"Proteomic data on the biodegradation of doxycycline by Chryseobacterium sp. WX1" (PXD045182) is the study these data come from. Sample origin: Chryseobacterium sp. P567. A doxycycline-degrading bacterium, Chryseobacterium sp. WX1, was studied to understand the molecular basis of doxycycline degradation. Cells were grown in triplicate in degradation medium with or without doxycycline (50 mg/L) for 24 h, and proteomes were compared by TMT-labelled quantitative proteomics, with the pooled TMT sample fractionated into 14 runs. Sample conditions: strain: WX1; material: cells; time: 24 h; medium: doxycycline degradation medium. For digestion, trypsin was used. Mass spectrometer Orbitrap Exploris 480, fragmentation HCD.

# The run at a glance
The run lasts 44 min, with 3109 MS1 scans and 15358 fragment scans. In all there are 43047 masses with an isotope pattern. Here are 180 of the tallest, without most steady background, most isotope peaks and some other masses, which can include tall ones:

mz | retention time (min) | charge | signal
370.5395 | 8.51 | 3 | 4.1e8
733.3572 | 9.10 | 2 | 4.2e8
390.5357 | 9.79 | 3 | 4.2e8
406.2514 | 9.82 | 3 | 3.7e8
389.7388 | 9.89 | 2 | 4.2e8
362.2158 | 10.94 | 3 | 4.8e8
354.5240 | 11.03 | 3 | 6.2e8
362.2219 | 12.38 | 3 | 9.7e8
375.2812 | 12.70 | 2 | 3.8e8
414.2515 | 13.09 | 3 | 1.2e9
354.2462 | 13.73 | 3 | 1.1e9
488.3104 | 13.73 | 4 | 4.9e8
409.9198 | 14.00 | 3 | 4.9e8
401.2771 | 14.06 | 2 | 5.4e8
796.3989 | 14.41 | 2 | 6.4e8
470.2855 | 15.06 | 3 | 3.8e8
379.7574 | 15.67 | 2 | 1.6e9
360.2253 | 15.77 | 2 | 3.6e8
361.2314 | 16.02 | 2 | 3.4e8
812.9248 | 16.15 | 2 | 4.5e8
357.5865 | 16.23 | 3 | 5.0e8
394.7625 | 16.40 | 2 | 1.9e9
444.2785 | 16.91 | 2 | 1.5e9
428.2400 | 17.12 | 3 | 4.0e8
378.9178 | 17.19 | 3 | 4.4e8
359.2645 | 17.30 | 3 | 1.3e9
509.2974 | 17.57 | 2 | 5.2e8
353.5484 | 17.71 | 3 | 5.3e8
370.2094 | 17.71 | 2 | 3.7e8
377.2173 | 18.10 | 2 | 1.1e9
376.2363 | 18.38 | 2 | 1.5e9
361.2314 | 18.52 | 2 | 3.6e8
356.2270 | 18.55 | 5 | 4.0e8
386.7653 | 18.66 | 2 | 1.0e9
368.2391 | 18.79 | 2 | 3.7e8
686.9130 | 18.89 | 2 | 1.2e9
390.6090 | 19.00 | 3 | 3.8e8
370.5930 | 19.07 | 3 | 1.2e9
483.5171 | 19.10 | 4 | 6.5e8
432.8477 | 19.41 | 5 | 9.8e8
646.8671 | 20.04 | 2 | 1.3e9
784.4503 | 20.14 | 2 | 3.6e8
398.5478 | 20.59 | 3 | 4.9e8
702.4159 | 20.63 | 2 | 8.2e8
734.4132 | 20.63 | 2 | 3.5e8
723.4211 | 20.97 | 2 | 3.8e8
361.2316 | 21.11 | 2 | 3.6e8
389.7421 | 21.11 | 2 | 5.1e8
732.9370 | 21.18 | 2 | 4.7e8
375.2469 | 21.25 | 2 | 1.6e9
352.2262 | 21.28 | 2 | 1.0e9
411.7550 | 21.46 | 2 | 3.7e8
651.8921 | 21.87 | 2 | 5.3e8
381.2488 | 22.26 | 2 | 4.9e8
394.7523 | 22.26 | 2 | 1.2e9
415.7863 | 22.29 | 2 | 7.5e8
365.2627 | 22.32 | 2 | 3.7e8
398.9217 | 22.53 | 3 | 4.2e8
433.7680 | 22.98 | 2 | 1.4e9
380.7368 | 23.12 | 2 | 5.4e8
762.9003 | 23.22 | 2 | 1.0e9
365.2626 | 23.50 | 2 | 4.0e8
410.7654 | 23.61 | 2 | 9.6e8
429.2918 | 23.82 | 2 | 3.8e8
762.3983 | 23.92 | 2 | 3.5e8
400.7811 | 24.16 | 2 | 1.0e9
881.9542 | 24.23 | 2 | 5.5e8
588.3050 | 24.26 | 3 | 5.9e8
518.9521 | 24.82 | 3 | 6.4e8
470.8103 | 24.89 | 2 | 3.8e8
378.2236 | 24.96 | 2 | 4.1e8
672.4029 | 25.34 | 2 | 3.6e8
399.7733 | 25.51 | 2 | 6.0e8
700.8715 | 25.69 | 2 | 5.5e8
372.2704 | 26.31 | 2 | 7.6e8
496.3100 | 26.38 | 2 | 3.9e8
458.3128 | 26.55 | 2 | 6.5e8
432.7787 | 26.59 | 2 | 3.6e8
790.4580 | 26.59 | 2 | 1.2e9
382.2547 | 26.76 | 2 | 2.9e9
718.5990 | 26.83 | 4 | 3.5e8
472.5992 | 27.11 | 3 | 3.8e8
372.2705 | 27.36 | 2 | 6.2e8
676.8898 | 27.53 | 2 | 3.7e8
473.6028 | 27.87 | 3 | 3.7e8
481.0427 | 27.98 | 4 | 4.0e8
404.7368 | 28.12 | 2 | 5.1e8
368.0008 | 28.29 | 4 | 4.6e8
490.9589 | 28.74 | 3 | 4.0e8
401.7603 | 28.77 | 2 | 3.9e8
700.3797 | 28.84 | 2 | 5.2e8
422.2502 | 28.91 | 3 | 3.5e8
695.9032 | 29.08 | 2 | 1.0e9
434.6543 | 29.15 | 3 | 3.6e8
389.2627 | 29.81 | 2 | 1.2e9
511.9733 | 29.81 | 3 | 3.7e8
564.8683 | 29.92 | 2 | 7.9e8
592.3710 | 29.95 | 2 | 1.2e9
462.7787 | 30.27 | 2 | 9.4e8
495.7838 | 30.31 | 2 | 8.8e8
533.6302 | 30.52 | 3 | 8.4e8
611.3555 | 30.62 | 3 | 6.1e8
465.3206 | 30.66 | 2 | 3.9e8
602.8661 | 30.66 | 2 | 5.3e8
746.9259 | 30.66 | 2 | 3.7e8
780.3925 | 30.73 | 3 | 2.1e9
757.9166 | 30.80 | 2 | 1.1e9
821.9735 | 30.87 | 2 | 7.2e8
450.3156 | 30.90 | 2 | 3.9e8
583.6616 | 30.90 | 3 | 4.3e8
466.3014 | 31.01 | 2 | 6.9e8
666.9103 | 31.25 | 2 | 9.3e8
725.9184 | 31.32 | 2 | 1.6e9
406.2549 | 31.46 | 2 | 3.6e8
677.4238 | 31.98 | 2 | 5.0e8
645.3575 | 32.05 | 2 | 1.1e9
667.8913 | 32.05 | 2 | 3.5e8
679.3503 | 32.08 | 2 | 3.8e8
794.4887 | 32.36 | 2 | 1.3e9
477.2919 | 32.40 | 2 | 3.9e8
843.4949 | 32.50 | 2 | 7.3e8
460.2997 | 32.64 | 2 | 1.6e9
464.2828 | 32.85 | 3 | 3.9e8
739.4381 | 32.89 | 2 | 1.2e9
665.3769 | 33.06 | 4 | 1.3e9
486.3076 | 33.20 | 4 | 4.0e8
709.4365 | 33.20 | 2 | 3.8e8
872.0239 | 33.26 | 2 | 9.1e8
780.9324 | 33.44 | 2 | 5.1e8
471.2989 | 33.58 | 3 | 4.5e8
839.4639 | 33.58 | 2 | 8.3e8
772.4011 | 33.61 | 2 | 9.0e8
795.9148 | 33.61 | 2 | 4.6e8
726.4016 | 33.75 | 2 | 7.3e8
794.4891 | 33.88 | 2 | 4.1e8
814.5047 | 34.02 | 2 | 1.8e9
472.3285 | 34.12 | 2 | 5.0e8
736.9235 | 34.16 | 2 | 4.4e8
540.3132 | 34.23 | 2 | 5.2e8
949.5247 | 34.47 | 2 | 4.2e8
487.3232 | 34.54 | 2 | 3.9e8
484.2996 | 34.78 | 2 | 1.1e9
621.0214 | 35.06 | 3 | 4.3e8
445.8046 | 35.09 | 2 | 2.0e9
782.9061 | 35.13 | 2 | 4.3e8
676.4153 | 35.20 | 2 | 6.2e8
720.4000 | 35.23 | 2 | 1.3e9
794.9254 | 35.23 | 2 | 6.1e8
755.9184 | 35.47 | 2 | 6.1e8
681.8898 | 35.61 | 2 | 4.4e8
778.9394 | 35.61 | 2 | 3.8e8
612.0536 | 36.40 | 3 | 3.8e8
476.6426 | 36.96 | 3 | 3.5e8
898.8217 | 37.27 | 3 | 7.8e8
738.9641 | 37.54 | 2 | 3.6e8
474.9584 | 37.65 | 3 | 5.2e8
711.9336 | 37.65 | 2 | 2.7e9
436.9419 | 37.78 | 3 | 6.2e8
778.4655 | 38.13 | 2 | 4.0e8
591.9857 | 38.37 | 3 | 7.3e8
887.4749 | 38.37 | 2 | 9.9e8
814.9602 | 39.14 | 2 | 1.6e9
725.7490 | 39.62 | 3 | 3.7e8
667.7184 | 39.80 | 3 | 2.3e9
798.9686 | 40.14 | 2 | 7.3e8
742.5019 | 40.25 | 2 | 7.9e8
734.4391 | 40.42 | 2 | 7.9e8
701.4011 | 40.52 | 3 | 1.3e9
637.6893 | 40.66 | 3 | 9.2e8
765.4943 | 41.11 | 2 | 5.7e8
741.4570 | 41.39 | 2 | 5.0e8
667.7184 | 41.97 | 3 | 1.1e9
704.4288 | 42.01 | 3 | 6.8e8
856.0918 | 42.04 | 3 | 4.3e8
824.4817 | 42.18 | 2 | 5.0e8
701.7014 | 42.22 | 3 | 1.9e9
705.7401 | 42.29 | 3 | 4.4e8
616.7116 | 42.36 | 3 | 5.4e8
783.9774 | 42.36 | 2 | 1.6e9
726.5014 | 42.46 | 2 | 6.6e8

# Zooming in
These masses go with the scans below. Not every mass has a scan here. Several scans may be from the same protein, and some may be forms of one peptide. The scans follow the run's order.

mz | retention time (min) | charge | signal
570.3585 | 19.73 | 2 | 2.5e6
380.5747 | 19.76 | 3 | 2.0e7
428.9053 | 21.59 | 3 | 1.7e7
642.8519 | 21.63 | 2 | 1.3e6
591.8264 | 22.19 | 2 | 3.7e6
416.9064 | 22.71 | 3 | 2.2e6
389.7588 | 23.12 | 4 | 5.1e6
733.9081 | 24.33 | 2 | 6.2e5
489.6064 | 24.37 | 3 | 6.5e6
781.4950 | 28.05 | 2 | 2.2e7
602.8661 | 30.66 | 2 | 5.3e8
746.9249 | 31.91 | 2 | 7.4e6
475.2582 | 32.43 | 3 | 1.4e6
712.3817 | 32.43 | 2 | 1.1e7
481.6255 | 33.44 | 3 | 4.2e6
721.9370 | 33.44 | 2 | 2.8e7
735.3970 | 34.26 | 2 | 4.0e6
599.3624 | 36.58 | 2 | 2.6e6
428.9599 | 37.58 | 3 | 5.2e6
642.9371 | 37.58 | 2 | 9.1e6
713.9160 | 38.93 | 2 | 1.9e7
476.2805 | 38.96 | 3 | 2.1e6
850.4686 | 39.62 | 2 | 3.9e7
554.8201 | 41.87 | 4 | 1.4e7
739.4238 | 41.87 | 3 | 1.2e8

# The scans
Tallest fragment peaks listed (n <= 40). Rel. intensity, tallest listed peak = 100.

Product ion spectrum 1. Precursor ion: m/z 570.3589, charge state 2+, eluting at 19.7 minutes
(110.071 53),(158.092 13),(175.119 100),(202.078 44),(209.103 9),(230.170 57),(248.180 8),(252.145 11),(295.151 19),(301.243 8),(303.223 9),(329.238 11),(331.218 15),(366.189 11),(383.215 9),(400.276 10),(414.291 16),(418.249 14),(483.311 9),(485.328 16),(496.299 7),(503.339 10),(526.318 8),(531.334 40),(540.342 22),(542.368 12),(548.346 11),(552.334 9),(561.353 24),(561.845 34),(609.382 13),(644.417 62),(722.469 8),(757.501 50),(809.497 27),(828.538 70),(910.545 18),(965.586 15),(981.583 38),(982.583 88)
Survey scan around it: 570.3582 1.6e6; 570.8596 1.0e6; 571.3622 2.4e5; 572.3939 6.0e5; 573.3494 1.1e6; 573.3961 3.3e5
Proposed peptide: (tmt)-TSIIIAHR
Est. probability: 0.99
What each peak is: [(110.07, "imm(H)"), (158.09, "y1-NH3"), (175.12, "y1"), (209.10, "internal-AH"), (230.17, "tag ion"), (295.15, "y2-NH3"), (303.22, "a1"), (331.22, "b1"), (366.19, "y3-NH3"), (383.22, "y3"), (418.25, "b2"), (496.30, "y4"), (503.34, "a3"), (531.33, "b3"), (561.35, "parent-H2O²⁺"), (561.85, "parent-NH3²⁺"), (609.38, "y5"), (644.42, "b4"), (722.47, "y6"), (757.50, "b5"), (809.50, "y7"), (828.54, "b6")]

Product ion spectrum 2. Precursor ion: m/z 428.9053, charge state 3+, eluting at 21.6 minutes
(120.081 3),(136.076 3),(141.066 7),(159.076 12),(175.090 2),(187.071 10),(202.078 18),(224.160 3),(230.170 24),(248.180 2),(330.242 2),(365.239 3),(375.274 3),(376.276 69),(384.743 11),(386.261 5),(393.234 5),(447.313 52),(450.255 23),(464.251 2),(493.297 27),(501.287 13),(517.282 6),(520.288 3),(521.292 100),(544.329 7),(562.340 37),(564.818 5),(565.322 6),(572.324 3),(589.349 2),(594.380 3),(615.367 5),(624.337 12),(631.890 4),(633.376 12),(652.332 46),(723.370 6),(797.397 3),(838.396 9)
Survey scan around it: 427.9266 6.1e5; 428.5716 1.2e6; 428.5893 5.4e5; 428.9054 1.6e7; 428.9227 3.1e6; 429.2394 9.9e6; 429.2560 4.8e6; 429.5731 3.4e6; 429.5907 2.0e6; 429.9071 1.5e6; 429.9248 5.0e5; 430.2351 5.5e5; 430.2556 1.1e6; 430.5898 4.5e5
Proposed peptide: (tmt)-YGAMADAK(tmt)
Est. probability: 0.98
What each peak is: [(136.08, "imm(Y)"), (159.08, "internal-AD-CO"), (187.07, "internal-AD"), (224.16, "y2²⁺"), (230.17, "tag ion"), (365.24, "a1"), (376.28, "y1"), (393.23, "b1"), (447.31, "y2"), (450.26, "b2"), (493.30, "a3"), (521.29, "b3"), (544.33, "y3-H2O"), (562.34, "y3"), (615.37, "y4-H2O"), (624.34, "a4"), (633.38, "y4"), (652.33, "b4"), (723.37, "b5"), (838.40, "b6")]

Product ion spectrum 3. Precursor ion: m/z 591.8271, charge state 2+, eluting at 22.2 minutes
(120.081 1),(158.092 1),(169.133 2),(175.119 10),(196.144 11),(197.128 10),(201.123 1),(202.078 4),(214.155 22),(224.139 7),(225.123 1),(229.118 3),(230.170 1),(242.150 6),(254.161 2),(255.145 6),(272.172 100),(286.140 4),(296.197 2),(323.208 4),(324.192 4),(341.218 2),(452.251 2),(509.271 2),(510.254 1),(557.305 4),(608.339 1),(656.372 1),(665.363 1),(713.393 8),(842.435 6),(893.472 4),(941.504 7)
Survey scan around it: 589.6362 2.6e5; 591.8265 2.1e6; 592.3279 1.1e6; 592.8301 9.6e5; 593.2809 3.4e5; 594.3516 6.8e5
Proposed peptide: QIVEGVGLDPR
Est. probability: 0.99
What each peak is: [(158.09, "y1-NH3"), (175.12, "y1"), (201.12, "internal-VE-CO"), (214.16, "a2"), (224.14, "b2-H2O"), (225.12, "b2-NH3"), (229.12, "internal-VE"), (242.15, "b2"), (254.16, "y2-H2O"), (255.15, "y2-NH3"), (272.17, "y2"), (286.14, "internal-VEG"), (323.21, "b3-H2O"), (324.19, "b3-NH3"), (341.22, "b3"), (452.25, "b4-H2O"), (509.27, "b5-H2O"), (510.25, "b5-NH3"), (557.31, "y5"), (608.34, "b6-H2O"), (656.37, "y6"), (665.36, "b7-H2O"), (713.39, "y7"), (842.44, "y8"), (893.47, "b9-H2O"), (941.50, "y9")]

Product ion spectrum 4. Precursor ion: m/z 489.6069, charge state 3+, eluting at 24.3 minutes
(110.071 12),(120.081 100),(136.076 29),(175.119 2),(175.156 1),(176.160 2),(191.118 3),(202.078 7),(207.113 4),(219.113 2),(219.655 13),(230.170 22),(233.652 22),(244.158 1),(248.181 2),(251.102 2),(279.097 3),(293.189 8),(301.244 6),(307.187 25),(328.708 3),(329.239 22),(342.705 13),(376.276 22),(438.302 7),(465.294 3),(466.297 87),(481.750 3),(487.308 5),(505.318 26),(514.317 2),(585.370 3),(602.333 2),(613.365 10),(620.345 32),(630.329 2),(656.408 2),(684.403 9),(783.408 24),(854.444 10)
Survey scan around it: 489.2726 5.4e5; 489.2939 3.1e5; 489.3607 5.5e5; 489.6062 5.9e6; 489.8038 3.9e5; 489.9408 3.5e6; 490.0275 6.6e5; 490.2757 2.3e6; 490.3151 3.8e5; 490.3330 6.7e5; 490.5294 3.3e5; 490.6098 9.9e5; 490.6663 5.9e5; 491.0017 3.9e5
Proposed peptide: (tmt)-VHFAYDEK(tmt)
Est. probability: 0.99
What each peak is: [(110.07, "imm(H)"), (120.08, "imm(F)"), (136.08, "imm(Y)"), (191.12, "internal-FA-CO"), (219.11, "internal-FA"), (230.17, "tag ion"), (233.65, "b2²⁺"), (244.16, "y2-H2O²⁺"), (251.10, "internal-YD-CO"), (279.10, "internal-YD"), (301.24, "a1"), (307.19, "b3²⁺"), (329.24, "b1"), (342.71, "b4²⁺"), (376.28, "y1"), (438.30, "a2"), (466.30, "b2"), (481.75, "b6²⁺"), (487.31, "y2-H2O"), (505.32, "y2"), (585.37, "a3"), (602.33, "y3-H2O"), (613.37, "b3"), (620.35, "y3"), (656.41, "a4"), (684.40, "b4"), (783.41, "y4"), (854.44, "y5")]

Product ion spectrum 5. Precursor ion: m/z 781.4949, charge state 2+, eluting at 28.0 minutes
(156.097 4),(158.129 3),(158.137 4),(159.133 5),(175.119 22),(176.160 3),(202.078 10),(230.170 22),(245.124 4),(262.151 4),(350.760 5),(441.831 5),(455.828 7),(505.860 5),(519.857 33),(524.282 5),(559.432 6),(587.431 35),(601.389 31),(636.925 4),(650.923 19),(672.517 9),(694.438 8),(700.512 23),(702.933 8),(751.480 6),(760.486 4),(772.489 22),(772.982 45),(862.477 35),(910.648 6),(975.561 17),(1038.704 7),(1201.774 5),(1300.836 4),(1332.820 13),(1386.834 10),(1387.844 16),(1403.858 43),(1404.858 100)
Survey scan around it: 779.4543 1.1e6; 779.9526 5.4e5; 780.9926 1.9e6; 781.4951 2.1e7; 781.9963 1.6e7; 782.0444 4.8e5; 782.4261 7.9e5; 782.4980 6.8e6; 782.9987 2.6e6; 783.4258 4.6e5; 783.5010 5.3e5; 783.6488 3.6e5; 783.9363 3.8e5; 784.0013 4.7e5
Proposed peptide: (tmt)-K(tmt)IPIQYVSR
Est. probability: 0.99
What each peak is: [(175.12, "y1"), (230.17, "tag ion"), (245.12, "y2-NH3"), (262.15, "y2"), (455.83, "b4²⁺"), (519.86, "b5²⁺"), (524.28, "y4"), (559.43, "a1"), (587.43, "b1"), (601.39, "b6²⁺"), (650.92, "b7²⁺"), (672.52, "a2"), (694.44, "b8²⁺"), (700.51, "b2"), (772.49, "parent-H2O²⁺"), (772.98, "parent-NH3²⁺"), (862.48, "y7"), (910.65, "b4"), (975.56, "y8"), (1038.70, "b5"), (1201.77, "b6"), (1300.84, "b7")]

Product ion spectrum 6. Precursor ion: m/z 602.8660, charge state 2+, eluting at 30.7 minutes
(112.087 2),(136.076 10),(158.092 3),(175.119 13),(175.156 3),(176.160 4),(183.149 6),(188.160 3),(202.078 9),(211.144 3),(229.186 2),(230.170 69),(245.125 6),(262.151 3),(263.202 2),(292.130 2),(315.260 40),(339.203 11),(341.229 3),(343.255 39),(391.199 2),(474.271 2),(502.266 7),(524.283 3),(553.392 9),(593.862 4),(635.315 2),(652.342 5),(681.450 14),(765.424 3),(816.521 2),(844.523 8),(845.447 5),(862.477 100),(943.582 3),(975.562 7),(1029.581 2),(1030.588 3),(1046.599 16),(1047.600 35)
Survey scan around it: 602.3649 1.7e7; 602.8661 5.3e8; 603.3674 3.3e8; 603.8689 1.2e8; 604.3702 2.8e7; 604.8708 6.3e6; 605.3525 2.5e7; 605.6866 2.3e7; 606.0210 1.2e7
Relative to scan 5, this peptide measures about 357.26 Da lighter. The peaks in common include that scan's y1, y2, y4 and y7. Moved by the same mass: scan 5's b2 to 343.26 (b1 here), b4 to 553.39 (b3 here), b5 to 681.45 (b4 here), b7 to 943.58 (b6 here).
Proposed peptide: (tmt)-IPIQYVSR
Est. probability: 0.99
What each peak is: [(112.09, "imm(R-NH3)"), (136.08, "imm(Y)"), (158.09, "y1-NH3"), (175.12, "y1"), (183.15, "internal-PI-CO"), (211.14, "internal-PI"), (230.17, "tag ion"), (245.13, "y2-NH3"), (262.15, "y2"), (292.13, "internal-QY"), (315.26, "a1"), (339.20, "internal-PIQ"), (343.26, "b1"), (391.20, "internal-QYV"), (502.27, "internal-PIQY"), (524.28, "y4"), (553.39, "b3"), (593.86, "parent-H2O²⁺"), (635.32, "y5-NH3"), (652.34, "y5"), (681.45, "b4"), (765.42, "y6"), (845.45, "y7-NH3"), (862.48, "y7"), (943.58, "b6")]

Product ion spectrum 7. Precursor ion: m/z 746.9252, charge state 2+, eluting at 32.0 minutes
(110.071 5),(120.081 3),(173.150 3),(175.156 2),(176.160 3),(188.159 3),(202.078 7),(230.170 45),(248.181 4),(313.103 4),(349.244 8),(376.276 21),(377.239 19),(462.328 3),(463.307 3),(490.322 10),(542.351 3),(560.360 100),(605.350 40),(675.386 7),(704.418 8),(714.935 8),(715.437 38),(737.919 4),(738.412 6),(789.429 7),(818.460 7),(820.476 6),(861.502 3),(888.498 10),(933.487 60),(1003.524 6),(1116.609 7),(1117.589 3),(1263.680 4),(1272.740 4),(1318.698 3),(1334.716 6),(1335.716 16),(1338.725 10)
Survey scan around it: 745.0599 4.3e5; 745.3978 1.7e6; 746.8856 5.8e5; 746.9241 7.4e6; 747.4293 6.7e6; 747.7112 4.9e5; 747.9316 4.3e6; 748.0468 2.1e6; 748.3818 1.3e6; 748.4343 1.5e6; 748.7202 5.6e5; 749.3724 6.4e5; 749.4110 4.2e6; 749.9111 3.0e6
Proposed peptide: (tmt)-FLDVNDPSK(tmt)
Est. probability: 0.99
What each peak is: [(120.08, "imm(F)"), (230.17, "tag ion"), (349.24, "a1"), (376.28, "y1"), (377.24, "b1"), (462.33, "a2"), (463.31, "y2"), (490.32, "b2"), (542.35, "y3-H2O"), (560.36, "y3"), (605.35, "b3"), (675.39, "y4"), (704.42, "b4"), (737.92, "parent-H2O²⁺"), (738.41, "parent-NH3²⁺"), (789.43, "y5"), (818.46, "b5"), (888.50, "y6"), (933.49, "b6"), (1003.52, "y7"), (1116.61, "y8")]

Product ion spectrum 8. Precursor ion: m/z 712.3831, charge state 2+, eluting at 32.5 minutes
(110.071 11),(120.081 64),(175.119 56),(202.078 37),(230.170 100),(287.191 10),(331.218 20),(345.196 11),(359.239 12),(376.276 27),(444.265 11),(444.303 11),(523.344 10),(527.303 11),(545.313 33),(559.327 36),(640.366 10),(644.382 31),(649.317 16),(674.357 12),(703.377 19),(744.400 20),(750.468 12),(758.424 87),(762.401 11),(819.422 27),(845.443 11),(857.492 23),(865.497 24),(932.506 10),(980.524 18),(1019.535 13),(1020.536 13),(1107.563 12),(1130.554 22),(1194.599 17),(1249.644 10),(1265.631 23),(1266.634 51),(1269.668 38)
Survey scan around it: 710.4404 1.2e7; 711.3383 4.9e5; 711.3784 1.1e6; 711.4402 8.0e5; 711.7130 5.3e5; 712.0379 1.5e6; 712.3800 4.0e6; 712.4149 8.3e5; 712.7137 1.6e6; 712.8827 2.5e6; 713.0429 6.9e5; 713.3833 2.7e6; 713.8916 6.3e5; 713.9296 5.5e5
Proposed peptide: (tmt)-SSGMGLGLSMVR
Est. probability: 0.99
What each peak is: [(175.12, "y1"), (230.17, "tag ion"), (649.32, "b5"), (703.38, "parent-H2O²⁺"), (758.42, "y7-NH3"), (762.40, "b6"), (819.42, "b7"), (932.51, "b8"), (1019.54, "b9"), (1020.54, "y10"), (1107.56, "y11"), (1249.64, "b11")]

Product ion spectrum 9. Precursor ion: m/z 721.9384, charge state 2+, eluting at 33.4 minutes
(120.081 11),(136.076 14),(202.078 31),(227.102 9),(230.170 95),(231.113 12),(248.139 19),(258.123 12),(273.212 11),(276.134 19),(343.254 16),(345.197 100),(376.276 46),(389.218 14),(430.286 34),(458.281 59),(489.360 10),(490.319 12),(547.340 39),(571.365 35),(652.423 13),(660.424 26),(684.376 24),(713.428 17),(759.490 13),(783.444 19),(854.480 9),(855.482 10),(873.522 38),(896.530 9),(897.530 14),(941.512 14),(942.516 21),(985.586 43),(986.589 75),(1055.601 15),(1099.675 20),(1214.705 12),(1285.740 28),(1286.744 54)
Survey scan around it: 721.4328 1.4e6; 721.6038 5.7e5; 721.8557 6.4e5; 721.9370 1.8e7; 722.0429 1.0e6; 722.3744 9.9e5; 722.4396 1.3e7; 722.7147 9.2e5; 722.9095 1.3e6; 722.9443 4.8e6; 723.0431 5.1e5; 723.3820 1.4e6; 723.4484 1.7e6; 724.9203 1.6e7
Proposed peptide: (tmt)-DLPEVLGNK(tmt)
Est. probability: 0.90
What each peak is: [(227.10, "internal-PE"), (230.17, "tag ion"), (345.20, "b1"), (376.28, "y1"), (430.29, "a2"), (458.28, "b2"), (490.32, "y2"), (547.34, "y3"), (660.42, "y4"), (684.38, "b4"), (713.43, "parent-NH3²⁺"), (759.49, "y5"), (783.44, "b5"), (896.53, "b6"), (985.59, "y7")]

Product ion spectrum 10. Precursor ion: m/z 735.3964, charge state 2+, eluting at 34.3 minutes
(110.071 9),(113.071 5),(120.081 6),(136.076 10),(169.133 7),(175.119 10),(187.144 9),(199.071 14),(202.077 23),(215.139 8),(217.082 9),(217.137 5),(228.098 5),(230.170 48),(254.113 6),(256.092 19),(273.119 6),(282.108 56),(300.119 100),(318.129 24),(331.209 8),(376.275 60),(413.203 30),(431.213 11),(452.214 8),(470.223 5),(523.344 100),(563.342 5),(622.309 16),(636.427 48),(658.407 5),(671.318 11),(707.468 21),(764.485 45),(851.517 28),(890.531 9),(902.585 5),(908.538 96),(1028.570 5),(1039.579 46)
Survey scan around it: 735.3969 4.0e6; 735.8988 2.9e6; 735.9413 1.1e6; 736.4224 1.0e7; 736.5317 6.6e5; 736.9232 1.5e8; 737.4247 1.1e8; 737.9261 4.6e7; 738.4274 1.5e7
Proposed peptide: DTTLMGSGAIFK(tmt)
Est. probability: 0.99
What each peak is: [(120.08, "imm(F)"), (187.14, "internal-TL-CO"), (199.07, "b2-H2O"), (215.14, "internal-TL"), (217.08, "b2"), (230.17, "tag ion"), (273.12, "internal-GSGA"), (300.12, "b3-H2O"), (318.13, "b3"), (376.28, "y1"), (413.20, "b4-H2O"), (431.21, "b4"), (523.34, "y2"), (636.43, "y3"), (707.47, "y4"), (764.49, "y5"), (851.52, "y6"), (890.53, "y7-H2O"), (908.54, "y7"), (1039.58, "y8")]

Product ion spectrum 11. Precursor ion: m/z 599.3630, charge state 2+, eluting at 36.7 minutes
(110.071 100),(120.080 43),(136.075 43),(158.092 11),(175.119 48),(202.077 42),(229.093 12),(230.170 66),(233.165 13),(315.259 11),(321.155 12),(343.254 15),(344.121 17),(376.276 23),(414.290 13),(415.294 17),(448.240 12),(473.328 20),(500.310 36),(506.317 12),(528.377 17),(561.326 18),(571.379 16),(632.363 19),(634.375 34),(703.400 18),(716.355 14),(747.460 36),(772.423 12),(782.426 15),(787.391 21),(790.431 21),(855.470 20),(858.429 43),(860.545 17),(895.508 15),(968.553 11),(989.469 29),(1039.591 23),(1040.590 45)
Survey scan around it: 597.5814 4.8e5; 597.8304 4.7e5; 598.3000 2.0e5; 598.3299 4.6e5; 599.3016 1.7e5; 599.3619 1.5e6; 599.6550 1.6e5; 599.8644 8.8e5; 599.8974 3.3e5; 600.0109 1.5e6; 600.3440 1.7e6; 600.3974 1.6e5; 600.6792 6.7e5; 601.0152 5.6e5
Proposed peptide: (tmt)-LYQLIYR
Est. probability: 0.85
What each peak is: [(136.08, "imm(Y)"), (158.09, "y1-NH3"), (175.12, "y1"), (230.17, "tag ion"), (315.26, "a1"), (321.16, "y2-NH3"), (343.25, "b1"), (506.32, "b2"), (634.38, "b3"), (747.46, "b4"), (855.47, "y6"), (860.55, "b5")]

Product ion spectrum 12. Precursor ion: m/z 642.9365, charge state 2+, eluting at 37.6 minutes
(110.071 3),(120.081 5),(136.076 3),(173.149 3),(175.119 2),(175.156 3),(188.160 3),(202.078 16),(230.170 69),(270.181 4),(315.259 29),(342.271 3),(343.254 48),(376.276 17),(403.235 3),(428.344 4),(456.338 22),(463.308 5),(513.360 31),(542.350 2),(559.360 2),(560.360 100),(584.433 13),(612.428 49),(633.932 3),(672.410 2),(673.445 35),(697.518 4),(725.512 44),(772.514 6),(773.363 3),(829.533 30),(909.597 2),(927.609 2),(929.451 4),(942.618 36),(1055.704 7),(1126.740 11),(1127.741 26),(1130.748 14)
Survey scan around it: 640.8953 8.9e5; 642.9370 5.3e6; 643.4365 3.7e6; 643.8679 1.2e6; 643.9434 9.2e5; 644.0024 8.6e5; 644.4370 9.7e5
Proposed peptide: (tmt)-ILGVLPSK(tmt)
Est. probability: 0.99
What each peak is: [(230.17, "tag ion"), (270.18, "internal-LGV"), (315.26, "a1"), (343.25, "b1"), (376.28, "y1"), (428.34, "a2"), (456.34, "b2"), (463.31, "y2"), (513.36, "b3"), (542.35, "y3-H2O"), (560.36, "y3"), (584.43, "a4"), (612.43, "b4"), (633.93, "parent-H2O²⁺"), (673.45, "y4"), (697.52, "a5"), (725.51, "b5"), (772.51, "y5"), (829.53, "y6"), (909.60, "b7"), (942.62, "y7")]

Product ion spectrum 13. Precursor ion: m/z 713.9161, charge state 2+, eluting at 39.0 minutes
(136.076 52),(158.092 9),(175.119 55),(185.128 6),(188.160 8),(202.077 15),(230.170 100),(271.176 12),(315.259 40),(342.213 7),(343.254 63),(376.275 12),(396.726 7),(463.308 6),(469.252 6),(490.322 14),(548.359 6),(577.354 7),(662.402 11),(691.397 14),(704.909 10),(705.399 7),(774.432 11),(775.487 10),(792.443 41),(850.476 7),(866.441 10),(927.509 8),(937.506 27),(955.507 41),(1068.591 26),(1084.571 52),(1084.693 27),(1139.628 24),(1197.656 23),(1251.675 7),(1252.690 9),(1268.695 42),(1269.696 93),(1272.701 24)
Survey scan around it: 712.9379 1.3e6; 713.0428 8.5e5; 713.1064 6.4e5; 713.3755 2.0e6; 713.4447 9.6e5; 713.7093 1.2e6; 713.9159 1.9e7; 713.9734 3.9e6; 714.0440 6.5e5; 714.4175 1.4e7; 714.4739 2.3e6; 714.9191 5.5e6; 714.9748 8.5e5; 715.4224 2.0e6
Proposed peptide: (tmt)-LFSNTYLALR
Est. probability: 0.99
What each peak is: [(136.08, "imm(Y)"), (158.09, "y1-NH3"), (175.12, "y1"), (185.13, "internal-LA"), (230.17, "tag ion"), (271.18, "y2-NH3"), (315.26, "a1"), (342.21, "y3-NH3"), (343.25, "b1"), (490.32, "b2"), (577.35, "b3"), (691.40, "b4"), (704.91, "parent-H2O²⁺"), (705.40, "parent-NH3²⁺"), (774.43, "b5-H2O"), (792.44, "b5"), (850.48, "y7"), (927.51, "a6"), (937.51, "y8"), (955.51, "b6"), (1068.59, "b7"), (1084.57, "y9"), (1139.63, "b8")]

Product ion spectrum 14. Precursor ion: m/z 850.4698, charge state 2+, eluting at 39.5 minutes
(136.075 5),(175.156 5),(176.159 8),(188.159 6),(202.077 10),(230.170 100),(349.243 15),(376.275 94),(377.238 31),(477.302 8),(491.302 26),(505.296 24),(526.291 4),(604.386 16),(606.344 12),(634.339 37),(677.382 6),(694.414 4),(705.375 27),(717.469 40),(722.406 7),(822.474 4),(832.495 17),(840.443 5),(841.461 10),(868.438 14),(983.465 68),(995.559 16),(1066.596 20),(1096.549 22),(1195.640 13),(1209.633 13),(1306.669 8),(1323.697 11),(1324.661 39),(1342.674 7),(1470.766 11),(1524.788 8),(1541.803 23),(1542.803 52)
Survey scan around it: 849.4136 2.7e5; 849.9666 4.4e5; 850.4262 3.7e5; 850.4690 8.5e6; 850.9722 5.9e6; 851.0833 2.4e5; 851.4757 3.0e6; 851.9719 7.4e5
Proposed peptide: (tmt)-FQEAYDLLDK(tmt)
Est. probability: 0.99
What each peak is: [(136.08, "imm(Y)"), (230.17, "tag ion"), (349.24, "a1"), (376.28, "y1"), (377.24, "b1"), (477.30, "a2"), (491.30, "y2"), (505.30, "b2"), (604.39, "y3"), (606.34, "a3"), (634.34, "b3"), (677.38, "a4"), (705.38, "b4"), (717.47, "y4"), (832.50, "y5"), (840.44, "a5"), (841.46, "parent-H2O²⁺"), (868.44, "b5"), (983.47, "b6"), (995.56, "y6"), (1066.60, "y7"), (1096.55, "b7"), (1195.64, "y8"), (1209.63, "b8"), (1323.70, "y9"), (1324.66, "b9")]

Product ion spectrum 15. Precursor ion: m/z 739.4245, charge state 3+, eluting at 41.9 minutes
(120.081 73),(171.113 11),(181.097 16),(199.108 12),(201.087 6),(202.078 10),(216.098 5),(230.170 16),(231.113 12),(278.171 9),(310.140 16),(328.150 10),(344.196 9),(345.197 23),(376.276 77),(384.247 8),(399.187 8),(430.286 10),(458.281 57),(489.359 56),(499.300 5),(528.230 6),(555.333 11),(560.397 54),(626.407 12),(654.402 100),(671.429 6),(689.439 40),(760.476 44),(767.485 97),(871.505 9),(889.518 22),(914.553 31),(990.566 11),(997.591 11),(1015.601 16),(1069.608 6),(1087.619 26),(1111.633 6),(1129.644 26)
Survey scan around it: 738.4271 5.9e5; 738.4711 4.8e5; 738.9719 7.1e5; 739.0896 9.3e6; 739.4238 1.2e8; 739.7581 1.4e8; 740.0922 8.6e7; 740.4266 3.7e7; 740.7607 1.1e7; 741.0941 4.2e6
Proposed peptide: (tmt)-DIPVLFTNPTEAEAIK(tmt)
Est. probability: 0.99
What each peak is: [(120.08, "imm(F)"), (171.11, "internal-PT-CO"), (181.10, "internal-PT-H2O"), (199.11, "internal-PT"), (201.09, "internal-EA"), (216.10, "internal-TN"), (230.17, "tag ion"), (310.14, "internal-PTE-H2O"), (328.15, "internal-PTE"), (345.20, "b1"), (376.28, "y1"), (399.19, "internal-PTEA"), (430.29, "a2"), (458.28, "b2"), (489.36, "y2"), (528.23, "internal-PTEAE"), (555.33, "b3"), (560.40, "y3"), (626.41, "a4"), (654.40, "b4"), (671.43, "y4-H2O"), (689.44, "y4"), (760.48, "y5"), (767.49, "b5"), (871.51, "y6-H2O"), (889.52, "y6"), (914.55, "b6"), (990.57, "y7"), (997.59, "b7-H2O"), (1015.60, "b7"), (1069.61, "y8-H2O"), (1087.62, "y8"), (1111.63, "b8-H2O"), (1129.64, "b8")]

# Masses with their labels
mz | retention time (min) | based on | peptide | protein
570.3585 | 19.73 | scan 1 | (tmt)-TSIIIAHR | ABC transporter ATP-binding protein (A0A411DHP8)
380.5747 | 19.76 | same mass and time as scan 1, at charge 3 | (tmt)-TSIIIAHR | ABC transporter ATP-binding protein (A0A411DHP8)
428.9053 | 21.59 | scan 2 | (tmt)-YGAMADAK(tmt) | Tetratricopeptide repeat protein (A0A411DRL9)
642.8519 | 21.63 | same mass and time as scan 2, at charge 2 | (tmt)-YGAMADAK(tmt) | Tetratricopeptide repeat protein (A0A411DRL9)
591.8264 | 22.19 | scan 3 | QIVEGVGLDPR | UDP-glucose 6-dehydrogenase (A0A411DQY8)
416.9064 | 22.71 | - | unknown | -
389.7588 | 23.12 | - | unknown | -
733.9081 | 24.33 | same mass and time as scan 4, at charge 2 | (tmt)-VHFAYDEK(tmt) | ABC transporter ATP-binding protein (A0A411DHP8)
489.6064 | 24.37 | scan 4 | (tmt)-VHFAYDEK(tmt) | ABC transporter ATP-binding protein (A0A411DHP8)
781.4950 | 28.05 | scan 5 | (tmt)-K(tmt)IPIQYVSR | secY
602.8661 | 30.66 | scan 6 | (tmt)-IPIQYVSR | secY
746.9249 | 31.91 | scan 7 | (tmt)-FLDVNDPSK(tmt) | Glutamine cyclotransferase (A0A411DII5)
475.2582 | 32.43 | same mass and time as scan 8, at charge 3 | (tmt)-SSGMGLGLSMVR | histidine kinase (A0A411DHV0)
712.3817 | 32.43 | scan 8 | (tmt)-SSGMGLGLSMVR | histidine kinase (A0A411DHV0)
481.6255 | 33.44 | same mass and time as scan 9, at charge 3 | (tmt)-DLPEVLGNK(tmt) | histidine kinase (A0A411DHV0)
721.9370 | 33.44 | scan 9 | (tmt)-DLPEVLGNK(tmt) | histidine kinase (A0A411DHV0)
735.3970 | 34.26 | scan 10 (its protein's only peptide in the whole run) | DTTLMGSGAIFK(tmt) | 3-oxoacyl-[acyl-carrier-protein] synthase 1 (A0A0N0ZUT2) (rests on one peptide)
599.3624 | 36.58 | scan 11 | (tmt)-LYQLIYR | topA
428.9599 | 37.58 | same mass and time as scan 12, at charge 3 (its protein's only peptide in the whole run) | (tmt)-ILGVLPSK(tmt) | Peptidylprolyl isomerase (A0A411DT60) (rests on one peptide)
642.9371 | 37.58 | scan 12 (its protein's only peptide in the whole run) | (tmt)-ILGVLPSK(tmt) | Peptidylprolyl isomerase (A0A411DT60) (rests on one peptide)
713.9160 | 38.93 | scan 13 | (tmt)-LFSNTYLALR | UDP-glucose 6-dehydrogenase (A0A411DQY8)
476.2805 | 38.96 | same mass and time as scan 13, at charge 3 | (tmt)-LFSNTYLALR | UDP-glucose 6-dehydrogenase (A0A411DQY8)
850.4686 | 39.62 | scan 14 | (tmt)-FQEAYDLLDK(tmt) | Tetratricopeptide repeat protein (A0A411DRL9)
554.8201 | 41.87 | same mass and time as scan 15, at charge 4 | (tmt)-DIPVLFTNPTEAEAIK(tmt) | UDP-glucose 6-dehydrogenase (A0A411DQY8)
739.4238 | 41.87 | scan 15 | (tmt)-DIPVLFTNPTEAEAIK(tmt) | UDP-glucose 6-dehydrogenase (A0A411DQY8)

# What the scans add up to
- Scans 1 and 4: 2 peptides of ABC transporter ATP-binding protein (EU348_01355, A0A411DHP8, Chryseobacterium indologenes). These scans cover residues 342-349 and 524-531 of its 585 residues.
- Scans 2 and 14: 2 peptides of Tetratricopeptide repeat protein (EU348_18265, A0A411DRL9, Chryseobacterium indologenes). These scans cover residues 131-140 and 153-160 of its 235 residues.
- Scans 3, 13 and 15: 3 peptides of UDP-glucose 6-dehydrogenase (EU348_16745, A0A411DQY8, Chryseobacterium indologenes). These scans cover residues 182-207 and 227-237 of its 388 residues.
- Scans 5 and 6: 2 peptides of Protein translocase subunit SecY (secY, A0A1Z3W7D4, Chryseobacterium indologenes). These scans cover residues 256-264 of its 459 residues.
- Scans 8 and 9: 2 peptides of histidine kinase (EU348_01795, A0A411DHV0, Chryseobacterium indologenes). These scans cover residues 74-82 and 443-454 of its 484 residues.